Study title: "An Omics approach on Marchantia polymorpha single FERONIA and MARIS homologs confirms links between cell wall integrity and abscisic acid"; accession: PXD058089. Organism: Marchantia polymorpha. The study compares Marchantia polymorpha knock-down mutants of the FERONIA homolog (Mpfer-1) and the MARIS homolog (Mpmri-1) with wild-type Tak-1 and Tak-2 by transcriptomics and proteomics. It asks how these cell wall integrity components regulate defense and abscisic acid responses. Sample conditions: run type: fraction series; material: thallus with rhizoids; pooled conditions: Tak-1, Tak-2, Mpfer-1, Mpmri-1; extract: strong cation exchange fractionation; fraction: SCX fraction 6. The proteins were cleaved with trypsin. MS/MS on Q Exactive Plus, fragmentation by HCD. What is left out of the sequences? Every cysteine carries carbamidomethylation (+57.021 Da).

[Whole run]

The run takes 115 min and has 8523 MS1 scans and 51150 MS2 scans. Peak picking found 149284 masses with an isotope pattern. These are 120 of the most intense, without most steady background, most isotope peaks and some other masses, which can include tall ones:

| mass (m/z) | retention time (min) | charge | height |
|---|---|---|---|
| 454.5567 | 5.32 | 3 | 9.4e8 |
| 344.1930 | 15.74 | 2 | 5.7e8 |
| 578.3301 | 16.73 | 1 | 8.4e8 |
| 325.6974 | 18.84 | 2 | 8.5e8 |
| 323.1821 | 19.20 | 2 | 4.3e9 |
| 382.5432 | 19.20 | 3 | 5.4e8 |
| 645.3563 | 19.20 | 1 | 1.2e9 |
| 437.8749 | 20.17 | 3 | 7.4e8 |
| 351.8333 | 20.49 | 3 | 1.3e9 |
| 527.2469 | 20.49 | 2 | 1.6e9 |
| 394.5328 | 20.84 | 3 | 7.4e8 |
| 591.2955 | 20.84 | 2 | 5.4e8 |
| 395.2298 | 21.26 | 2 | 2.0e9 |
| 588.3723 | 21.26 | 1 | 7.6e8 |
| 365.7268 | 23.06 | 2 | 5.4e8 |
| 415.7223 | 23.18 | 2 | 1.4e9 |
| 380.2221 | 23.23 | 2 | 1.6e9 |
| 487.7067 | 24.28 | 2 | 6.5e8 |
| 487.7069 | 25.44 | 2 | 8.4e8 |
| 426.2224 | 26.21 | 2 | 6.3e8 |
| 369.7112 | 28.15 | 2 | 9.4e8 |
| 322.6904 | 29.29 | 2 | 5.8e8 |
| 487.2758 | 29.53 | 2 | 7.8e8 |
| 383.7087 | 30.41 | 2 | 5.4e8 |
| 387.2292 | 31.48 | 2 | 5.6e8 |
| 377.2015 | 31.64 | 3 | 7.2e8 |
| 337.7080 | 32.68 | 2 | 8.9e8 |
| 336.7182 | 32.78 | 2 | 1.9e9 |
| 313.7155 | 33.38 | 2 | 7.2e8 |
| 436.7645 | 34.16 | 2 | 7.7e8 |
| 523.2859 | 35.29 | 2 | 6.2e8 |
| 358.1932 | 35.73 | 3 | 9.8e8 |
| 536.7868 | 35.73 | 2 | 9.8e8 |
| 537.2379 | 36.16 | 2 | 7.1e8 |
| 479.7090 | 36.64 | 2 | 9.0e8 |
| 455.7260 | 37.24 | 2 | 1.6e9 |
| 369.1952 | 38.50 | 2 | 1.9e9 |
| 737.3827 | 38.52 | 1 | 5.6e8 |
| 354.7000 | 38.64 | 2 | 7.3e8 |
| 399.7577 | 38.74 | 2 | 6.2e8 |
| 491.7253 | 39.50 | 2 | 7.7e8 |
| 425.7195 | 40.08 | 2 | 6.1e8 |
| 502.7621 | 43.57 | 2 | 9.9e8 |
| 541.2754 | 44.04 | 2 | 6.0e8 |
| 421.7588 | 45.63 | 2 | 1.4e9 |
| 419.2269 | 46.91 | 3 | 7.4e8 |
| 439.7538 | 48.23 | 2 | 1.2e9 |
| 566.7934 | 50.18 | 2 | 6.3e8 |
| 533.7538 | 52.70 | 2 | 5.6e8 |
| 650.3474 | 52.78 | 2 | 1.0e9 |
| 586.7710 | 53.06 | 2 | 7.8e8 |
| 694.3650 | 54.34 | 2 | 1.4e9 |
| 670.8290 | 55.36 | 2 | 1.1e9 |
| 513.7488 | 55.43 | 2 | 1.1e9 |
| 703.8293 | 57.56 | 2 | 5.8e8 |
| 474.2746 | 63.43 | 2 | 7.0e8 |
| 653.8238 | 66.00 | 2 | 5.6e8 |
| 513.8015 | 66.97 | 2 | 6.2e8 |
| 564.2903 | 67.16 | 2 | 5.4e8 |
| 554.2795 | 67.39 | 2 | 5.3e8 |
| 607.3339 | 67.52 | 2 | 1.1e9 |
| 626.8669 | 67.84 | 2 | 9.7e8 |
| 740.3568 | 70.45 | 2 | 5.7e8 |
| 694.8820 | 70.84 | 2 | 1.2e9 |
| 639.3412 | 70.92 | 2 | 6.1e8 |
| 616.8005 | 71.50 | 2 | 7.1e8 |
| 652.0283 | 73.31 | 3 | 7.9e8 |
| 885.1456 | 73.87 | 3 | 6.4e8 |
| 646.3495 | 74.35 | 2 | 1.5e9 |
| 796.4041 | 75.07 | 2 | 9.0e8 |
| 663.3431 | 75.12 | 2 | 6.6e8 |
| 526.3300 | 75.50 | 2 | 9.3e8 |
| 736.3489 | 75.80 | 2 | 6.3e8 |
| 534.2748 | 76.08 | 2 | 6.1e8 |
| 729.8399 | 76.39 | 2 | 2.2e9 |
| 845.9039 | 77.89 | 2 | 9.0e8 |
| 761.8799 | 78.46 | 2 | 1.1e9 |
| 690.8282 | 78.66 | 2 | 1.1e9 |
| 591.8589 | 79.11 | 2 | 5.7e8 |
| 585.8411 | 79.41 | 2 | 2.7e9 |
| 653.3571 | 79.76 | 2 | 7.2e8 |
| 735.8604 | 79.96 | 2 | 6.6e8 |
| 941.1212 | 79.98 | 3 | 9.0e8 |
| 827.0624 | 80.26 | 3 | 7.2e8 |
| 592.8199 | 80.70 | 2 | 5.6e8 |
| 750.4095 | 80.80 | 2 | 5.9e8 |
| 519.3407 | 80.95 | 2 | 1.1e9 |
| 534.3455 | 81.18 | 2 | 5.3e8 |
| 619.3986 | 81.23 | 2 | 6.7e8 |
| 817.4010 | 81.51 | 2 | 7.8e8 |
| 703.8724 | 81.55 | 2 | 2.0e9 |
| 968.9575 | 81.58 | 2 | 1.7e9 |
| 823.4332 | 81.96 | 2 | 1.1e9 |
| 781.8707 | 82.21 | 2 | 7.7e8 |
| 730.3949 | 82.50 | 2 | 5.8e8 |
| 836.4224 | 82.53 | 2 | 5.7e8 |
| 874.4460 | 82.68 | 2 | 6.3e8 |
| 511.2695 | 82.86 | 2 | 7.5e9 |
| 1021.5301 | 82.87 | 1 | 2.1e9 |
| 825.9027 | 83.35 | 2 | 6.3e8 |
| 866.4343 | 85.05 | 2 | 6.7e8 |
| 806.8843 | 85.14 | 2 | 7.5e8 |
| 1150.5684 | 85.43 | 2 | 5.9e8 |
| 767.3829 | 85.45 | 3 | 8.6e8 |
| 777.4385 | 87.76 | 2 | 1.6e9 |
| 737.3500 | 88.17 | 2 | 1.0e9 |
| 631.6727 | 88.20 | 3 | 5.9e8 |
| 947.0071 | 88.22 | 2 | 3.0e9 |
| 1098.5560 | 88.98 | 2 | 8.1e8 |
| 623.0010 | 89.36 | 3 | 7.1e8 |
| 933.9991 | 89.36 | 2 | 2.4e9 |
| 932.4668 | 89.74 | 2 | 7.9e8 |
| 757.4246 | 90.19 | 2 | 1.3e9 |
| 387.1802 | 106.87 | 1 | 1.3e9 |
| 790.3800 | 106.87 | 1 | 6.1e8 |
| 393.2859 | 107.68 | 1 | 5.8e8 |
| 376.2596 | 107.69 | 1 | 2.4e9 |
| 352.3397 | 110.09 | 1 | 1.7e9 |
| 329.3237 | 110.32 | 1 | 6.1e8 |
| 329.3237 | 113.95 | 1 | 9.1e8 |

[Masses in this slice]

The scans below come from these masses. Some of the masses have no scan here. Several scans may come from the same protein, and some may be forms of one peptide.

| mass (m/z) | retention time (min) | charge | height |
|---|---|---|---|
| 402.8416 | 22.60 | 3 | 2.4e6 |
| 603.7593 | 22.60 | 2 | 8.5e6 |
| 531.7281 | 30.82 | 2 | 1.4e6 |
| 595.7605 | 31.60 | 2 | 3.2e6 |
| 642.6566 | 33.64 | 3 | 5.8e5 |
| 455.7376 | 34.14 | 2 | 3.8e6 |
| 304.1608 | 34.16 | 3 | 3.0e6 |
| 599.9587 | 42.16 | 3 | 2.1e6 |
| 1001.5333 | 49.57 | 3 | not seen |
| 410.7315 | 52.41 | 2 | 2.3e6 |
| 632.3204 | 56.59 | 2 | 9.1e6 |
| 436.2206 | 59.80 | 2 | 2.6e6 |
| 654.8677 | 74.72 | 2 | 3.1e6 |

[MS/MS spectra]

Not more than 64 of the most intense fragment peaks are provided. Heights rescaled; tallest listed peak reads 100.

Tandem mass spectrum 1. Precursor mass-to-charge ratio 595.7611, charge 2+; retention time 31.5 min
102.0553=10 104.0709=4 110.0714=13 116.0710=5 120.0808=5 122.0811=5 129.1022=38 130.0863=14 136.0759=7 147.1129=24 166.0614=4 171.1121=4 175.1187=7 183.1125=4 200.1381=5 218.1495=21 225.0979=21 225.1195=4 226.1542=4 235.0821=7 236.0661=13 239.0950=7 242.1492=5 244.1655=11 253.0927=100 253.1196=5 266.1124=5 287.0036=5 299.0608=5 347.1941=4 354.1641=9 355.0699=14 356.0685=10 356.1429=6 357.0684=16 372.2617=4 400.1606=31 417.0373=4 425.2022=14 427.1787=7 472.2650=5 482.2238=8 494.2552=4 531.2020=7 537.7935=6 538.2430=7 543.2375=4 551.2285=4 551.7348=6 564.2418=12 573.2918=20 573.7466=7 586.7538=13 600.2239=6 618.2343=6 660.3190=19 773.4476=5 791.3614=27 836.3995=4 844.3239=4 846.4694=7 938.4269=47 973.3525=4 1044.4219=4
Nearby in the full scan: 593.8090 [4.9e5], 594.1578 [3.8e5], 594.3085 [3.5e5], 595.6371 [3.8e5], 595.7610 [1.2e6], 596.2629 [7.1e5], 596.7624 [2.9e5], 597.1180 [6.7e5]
Ranked matches:
1. DHFMSPEEAK, probability 0.99
Peak annotations: 147.1129 y1; 218.1495 y2; 347.1941 y3; 573.2918 y5; 660.3190 y6; 791.3614 y7; 938.4269 y8; 538.2430 y9^2+; 253.0927 b2; 400.1606 b3; 531.2020 b4; 618.2343 b5; 844.3239 b7; 129.1022 y1-H2O; 130.0863 y1-NH3; 200.1381 y2-H2O; 235.0821 b2-H2O; 600.2239 b5-H2O; 225.0979 a2; 586.7538 p-H2O^2+; 356.1429 internal PEE; 427.1787 internal PEEA; 102.0553 immonium E; 110.0714 immonium H; 120.0808 immonium F

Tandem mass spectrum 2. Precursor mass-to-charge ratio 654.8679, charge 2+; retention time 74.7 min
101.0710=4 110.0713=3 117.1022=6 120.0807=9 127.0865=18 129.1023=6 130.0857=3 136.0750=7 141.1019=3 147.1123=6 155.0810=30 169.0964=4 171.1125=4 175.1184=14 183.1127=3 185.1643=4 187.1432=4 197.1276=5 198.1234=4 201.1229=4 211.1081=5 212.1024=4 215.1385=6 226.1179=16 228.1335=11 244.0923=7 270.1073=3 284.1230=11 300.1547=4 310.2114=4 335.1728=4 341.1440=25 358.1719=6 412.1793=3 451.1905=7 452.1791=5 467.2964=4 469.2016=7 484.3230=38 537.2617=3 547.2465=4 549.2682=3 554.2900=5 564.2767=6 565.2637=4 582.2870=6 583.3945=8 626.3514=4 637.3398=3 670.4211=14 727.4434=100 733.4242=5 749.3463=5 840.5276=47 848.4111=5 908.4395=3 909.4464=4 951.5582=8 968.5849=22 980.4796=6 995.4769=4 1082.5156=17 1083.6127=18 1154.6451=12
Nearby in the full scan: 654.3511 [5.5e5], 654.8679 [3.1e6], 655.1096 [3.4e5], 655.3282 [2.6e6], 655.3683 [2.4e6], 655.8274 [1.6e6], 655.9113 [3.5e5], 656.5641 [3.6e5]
Ranked matches:
1. GPADQLGSVPLVR, probability 0.99
Peak annotations: 175.1184 y1; 484.3230 y4; 583.3945 y5; 670.4211 y6; 727.4434 y7; 840.5276 y8; 968.5849 y9; 1083.6127 y10; 1154.6451 y11; 626.3514 y12^2+; 155.0810 b2; 226.1179 b3; 341.1440 b4; 469.2016 b5; 582.2870 b6; 467.2964 y4-NH3; 951.5582 y9-NH3; 451.1905 b5-H2O; 452.1791 b5-NH3; 564.2767 b6-H2O; 565.2637 b6-NH3; 127.0865 a2; 198.1234 a3; 554.2900 a6; 141.1019 internal PA-CO; 169.0964 internal PA; 171.1125 internal LG; 197.1276 internal VP; 244.0923 internal DQ; 284.1230 internal PAD; 310.2114 internal VPL; 412.1793 internal PADQ; 101.0710 immonium Q

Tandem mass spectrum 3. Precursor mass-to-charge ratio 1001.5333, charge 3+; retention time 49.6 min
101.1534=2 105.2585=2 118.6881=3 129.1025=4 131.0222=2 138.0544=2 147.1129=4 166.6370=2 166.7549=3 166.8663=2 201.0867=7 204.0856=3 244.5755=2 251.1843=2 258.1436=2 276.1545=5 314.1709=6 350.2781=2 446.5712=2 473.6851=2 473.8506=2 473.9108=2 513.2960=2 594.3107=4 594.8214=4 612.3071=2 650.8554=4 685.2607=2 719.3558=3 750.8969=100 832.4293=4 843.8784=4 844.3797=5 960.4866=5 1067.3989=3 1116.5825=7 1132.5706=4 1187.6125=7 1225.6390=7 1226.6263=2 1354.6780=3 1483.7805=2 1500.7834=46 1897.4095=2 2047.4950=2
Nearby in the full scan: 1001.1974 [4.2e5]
Ranked matches: no reliable match

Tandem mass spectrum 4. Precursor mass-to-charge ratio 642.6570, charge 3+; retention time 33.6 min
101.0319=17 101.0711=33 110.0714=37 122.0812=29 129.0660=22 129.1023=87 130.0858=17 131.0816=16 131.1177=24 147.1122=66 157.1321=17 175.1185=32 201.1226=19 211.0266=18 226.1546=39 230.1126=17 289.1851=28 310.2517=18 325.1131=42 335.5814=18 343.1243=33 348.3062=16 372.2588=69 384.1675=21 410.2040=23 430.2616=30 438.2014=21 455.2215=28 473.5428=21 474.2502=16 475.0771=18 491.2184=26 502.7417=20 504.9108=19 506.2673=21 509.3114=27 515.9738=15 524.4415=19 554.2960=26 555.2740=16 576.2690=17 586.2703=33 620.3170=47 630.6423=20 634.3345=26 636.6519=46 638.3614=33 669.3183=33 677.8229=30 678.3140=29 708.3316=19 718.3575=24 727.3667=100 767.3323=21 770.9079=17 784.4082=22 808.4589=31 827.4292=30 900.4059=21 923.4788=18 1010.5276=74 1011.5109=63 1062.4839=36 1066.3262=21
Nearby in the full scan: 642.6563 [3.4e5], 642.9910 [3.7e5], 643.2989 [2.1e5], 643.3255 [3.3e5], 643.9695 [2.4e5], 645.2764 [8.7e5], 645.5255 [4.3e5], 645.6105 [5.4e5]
Ranked matches:
1. QGSSIVDTQSDGIEHPKK, probability 0.99
Peak annotations: 147.1122 y1; 372.2588 y3; 509.3114 y4; 638.3614 y5; 808.4589 y7; 923.4788 y8; 1010.5276 y9; 620.3170 y11^2+; 677.8229 y12^2+; 727.3667 y13^2+; 827.4292 y15^2+; 129.1023 y1-H2O; 130.0858 y1-NH3; 718.3575 y13-H2O^2+; 343.1243 b4-NH3; 455.2215 b5-H2O; 554.2960 b6-H2O; 555.2740 b6-NH3; 669.3183 b7-H2O; 101.0711 a1; 636.6519 p-H2O^3+; 201.1226 internal SI; 226.1546 internal PK; 230.1126 internal TQ; 110.0714 immonium H

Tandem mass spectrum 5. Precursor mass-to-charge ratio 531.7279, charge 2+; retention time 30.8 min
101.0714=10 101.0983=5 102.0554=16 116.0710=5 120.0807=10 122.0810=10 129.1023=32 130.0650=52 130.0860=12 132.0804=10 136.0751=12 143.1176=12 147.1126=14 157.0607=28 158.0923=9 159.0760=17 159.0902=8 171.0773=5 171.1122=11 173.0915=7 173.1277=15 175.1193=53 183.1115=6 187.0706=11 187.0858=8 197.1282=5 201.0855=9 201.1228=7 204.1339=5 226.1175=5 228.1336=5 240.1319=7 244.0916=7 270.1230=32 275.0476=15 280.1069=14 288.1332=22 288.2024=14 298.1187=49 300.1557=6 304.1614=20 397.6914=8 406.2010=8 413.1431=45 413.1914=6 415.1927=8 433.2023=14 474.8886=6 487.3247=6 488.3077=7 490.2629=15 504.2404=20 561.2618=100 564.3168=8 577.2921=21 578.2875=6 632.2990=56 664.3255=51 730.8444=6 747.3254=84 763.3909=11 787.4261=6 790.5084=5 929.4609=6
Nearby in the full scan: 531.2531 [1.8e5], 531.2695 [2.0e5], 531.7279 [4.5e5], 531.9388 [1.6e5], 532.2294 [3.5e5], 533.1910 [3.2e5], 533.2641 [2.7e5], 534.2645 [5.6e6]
Ranked matches:
1. EWDAGAEER, probability 0.99
Peak annotations: 175.1193 y1; 304.1614 y2; 433.2023 y3; 504.2404 y4; 561.2618 y5; 632.2990 y6; 747.3254 y7; 158.0923 y1-NH3; 415.1927 y3-H2O; 298.1187 b2-H2O; 413.1431 b3-H2O; 102.0554 a1; 288.1332 a2; 159.0760 internal DA-CO; 173.0915 internal AE-CO; 187.0706 internal DA; 201.0855 internal AE; 244.0916 internal DAG; 159.0902 immonium W
Likely also present: QKGESPTTVSSSIDR [z=3] - 490.2629 y4; 577.2921 y5; 664.3255 y6; 763.3909 y7

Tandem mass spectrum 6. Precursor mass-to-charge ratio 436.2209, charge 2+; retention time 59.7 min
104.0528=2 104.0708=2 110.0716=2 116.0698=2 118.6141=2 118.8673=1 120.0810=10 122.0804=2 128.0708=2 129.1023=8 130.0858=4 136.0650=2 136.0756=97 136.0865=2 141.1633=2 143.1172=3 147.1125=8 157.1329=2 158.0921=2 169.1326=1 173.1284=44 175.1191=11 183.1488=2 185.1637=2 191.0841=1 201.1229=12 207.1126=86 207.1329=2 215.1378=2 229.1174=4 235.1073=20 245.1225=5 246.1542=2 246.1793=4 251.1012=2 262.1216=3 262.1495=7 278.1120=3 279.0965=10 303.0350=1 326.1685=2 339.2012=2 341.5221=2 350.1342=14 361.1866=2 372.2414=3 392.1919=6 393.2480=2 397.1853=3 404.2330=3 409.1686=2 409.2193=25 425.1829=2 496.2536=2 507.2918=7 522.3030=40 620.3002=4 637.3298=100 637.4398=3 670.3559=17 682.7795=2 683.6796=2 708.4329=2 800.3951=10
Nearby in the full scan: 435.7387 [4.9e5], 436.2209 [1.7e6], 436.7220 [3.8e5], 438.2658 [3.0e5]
Ranked matches:
1. AYDIFSR, probability 0.99
Peak annotations: 175.1191 y1; 262.1495 y2; 409.2193 y3; 522.3030 y4; 637.3298 y5; 800.3951 y6; 235.1073 b2; 350.1342 b3; 158.0921 y1-NH3; 245.1225 y2-NH3; 392.1919 y3-NH3; 620.3002 y5-NH3; 207.1126 a2; 201.1229 internal DI-CO; 229.1174 internal DI; 251.1012 internal YD-CO; 279.0965 internal YD; 120.0810 immonium F; 136.0756 immonium Y

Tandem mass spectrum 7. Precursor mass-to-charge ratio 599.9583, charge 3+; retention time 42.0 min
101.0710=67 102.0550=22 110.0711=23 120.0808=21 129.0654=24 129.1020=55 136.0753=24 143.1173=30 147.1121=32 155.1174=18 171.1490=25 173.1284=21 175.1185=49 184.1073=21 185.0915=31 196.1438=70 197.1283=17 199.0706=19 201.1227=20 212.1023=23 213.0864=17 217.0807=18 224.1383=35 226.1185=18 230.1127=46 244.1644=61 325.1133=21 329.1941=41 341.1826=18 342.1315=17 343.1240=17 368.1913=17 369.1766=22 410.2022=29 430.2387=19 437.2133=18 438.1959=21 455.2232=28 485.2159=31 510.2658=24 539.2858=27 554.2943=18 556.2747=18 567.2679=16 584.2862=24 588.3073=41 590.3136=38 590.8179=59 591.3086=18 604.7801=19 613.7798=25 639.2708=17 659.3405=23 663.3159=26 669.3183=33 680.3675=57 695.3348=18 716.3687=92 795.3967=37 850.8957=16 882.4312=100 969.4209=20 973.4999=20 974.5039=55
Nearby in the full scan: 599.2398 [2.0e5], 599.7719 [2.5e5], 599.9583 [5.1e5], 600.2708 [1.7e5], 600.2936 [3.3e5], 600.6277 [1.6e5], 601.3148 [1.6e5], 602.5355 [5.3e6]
Relative to scan 4, the neutral mass is about 128.10 Da lighter. Recurring here: that scan's y1. Moved by the same mass: that scan's y3 to 244.1644 (y2 here), y5 to 510.2658 (y4 here), y7 to 680.3675 (y6 here), y8 to 795.3967 (y7 here), y9 to 882.4312 (y8 here).
Ranked matches:
1. QGSSIVDTQSDGIEHPK, probability 0.99
Peak annotations: 147.1121 y1; 244.1644 y2; 510.2658 y4; 680.3675 y6; 795.3967 y7; 882.4312 y8; 556.2747 y10^2+; 613.7798 y11^2+; 663.3159 y12^2+; 129.1020 y1-H2O; 604.7801 y11-H2O^2+; 343.1240 b4-NH3; 455.2232 b5-H2O; 554.2943 b6-H2O; 669.3183 b7-H2O; 101.0710 a1; 437.2133 internal GIEH; 102.0550 immonium E; 110.0711 immonium H

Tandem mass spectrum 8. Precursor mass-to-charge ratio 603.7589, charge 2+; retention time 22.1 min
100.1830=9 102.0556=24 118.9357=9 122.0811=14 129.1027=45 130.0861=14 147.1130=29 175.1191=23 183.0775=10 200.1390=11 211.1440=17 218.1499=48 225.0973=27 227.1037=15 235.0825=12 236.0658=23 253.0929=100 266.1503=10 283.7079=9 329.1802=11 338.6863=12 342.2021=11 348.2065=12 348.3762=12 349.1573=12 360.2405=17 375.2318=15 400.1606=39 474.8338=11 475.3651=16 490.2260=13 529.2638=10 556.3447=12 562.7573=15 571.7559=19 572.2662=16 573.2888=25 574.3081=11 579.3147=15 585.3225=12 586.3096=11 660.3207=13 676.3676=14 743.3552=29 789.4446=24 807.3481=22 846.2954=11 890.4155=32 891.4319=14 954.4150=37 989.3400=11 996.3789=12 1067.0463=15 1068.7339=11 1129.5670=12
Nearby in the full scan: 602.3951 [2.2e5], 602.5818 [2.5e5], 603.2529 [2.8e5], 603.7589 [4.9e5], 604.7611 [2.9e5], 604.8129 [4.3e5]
Against scan 1, this peptide measures about 16.00 Da heavier. The peaks in common include scan 1's b2, b3, y1, y2, y5 and y6. Moved by the same mass: that scan's y7 to 807.3481, y8 to 954.4150.
Ranked matches:
1. DHFM(+15.99)SPEEAK, probability 0.99
Peak annotations: 147.1130 y1; 218.1499 y2; 573.2888 y5; 660.3207 y6; 807.3481 y7; 954.4150 y8; 253.0929 b2; 400.1606 b3; 129.1027 y1-H2O; 130.0861 y1-NH3; 200.1390 y2-H2O; 329.1802 y3-H2O; 743.3552 y7-CH4SO; 235.0825 b2-H2O; 225.0973 a2; 571.7559 p-CH4SO^2+; 102.0556 immonium E

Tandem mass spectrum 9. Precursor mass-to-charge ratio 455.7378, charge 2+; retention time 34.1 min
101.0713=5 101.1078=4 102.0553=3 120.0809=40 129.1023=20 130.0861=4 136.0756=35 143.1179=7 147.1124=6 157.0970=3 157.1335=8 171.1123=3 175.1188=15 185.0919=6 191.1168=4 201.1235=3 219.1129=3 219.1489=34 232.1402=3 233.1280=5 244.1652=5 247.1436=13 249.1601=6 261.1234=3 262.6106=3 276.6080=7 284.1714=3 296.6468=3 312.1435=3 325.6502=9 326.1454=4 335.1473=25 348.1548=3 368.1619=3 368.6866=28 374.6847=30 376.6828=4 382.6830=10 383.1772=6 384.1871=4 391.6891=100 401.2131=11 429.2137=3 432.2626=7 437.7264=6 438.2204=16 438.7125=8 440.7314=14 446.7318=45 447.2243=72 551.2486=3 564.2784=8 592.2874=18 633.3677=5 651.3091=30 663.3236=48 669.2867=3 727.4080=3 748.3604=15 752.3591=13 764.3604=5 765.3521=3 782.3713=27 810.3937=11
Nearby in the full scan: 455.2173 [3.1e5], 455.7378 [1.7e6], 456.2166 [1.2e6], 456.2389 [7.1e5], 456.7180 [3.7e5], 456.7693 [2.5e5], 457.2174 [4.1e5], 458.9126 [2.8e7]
Ranked matches:
1. VFACTVGR at M+1, probability 0.99
Peak annotations: 175.1188 y1; 232.1402 y2; 592.2874 y5; 296.6468 y5^2+; 663.3236 y6; 810.3937 y7; 247.1436 b2; 219.1489 a2; 120.0809 immonium F

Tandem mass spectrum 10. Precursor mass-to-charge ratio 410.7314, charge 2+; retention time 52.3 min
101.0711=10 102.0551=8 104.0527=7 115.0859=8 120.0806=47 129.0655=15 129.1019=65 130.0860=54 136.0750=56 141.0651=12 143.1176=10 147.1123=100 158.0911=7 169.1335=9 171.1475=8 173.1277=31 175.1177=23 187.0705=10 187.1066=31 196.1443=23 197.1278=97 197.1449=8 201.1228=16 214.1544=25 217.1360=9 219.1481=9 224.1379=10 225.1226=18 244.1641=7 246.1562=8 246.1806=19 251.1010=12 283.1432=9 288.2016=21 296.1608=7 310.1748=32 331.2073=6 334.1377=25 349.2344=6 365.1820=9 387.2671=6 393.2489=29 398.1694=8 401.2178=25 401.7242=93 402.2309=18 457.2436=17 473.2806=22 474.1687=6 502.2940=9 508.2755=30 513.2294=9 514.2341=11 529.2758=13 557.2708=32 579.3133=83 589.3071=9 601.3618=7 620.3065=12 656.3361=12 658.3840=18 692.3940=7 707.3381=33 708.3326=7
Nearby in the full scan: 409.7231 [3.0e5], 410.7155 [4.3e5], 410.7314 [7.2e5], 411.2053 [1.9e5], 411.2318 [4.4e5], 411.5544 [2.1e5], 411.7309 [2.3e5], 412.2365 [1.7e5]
Ranked matches:
1. QLADFVK, probability 0.99
Peak annotations: 147.1123 y1; 246.1806 y2; 393.2489 y3; 508.2755 y4; 579.3133 y5; 692.3940 y6; 129.1019 y1-H2O; 130.0860 y1-NH3; 224.1379 b2-H2O; 225.1226 b2-NH3; 296.1608 b3-NH3; 557.2708 b5-H2O; 656.3361 b6-H2O; 101.0711 a1; 214.1544 a2; 401.7242 p-H2O^2+; 187.0705 internal AD; 334.1377 internal ADF; 120.0806 immonium F

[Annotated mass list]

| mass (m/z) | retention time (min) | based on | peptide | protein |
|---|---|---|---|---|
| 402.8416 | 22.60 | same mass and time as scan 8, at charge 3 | DHFM(+15.99)SPEEAK | ATP-dependent Clp protease proteolytic subunit (A0AAF6BLU8) |
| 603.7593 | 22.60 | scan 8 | DHFM(+15.99)SPEEAK | ATP-dependent Clp protease proteolytic subunit (A0AAF6BLU8) |
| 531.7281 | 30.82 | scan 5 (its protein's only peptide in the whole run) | EWDAGAEER | TCP domain-containing protein (A0AAF6BXS8) (rests on one peptide) |
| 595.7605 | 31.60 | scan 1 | DHFMSPEEAK | ATP-dependent Clp protease proteolytic subunit (A0AAF6BLU8) |
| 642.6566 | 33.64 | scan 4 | QGSSIVDTQSDGIEHPKK | alpha,alpha-trehalose-phosphate synthase (UDP-forming) (A0A176WKJ3) |
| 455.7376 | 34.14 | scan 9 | VFACTVGR at M+1 | alpha,alpha-trehalose-phosphate synthase (UDP-forming) (A0A176WKJ3) |
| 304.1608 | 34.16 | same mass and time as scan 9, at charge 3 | VFACTVGR at M+1 | alpha,alpha-trehalose-phosphate synthase (UDP-forming) (A0A176WKJ3) |
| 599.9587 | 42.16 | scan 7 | QGSSIVDTQSDGIEHPK | alpha,alpha-trehalose-phosphate synthase (UDP-forming) (A0A176WKJ3) |
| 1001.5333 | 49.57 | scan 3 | unassigned | - |
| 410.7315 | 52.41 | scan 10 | QLADFVK | Vacuolar protein-sorting-associated protein 36 (A0A176VEF5) |
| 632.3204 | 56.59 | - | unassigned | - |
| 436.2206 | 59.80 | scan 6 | AYDIFSR | ATP-dependent Clp protease proteolytic subunit (A0AAF6BLU8) |
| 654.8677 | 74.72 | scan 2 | GPADQLGSVPLVR | Vacuolar protein-sorting-associated protein 36 (A0A176VEF5) |

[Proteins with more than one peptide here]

- Scans 1, 6 and 8: 2 peptides of ATP-dependent Clp protease proteolytic subunit (Mp_5g24510, A0AAF6BLU8). These scans cover residues 50-56 and 205-214 of its 241 residues.
- Scans 2 and 10: 2 peptides of Vacuolar protein-sorting-associated protein 36 (AXG93_1860s1380, A0A176VEF5). These scans cover residues 176-188 and 293-299 of its 441 residues.
- Scans 4, 7 and 9: 3 peptides of alpha,alpha-trehalose-phosphate synthase (UDP-forming) (AXG93_2852s1030, A0A176WKJ3). These scans cover residues 451-468 and 803-810 of its 886 residues.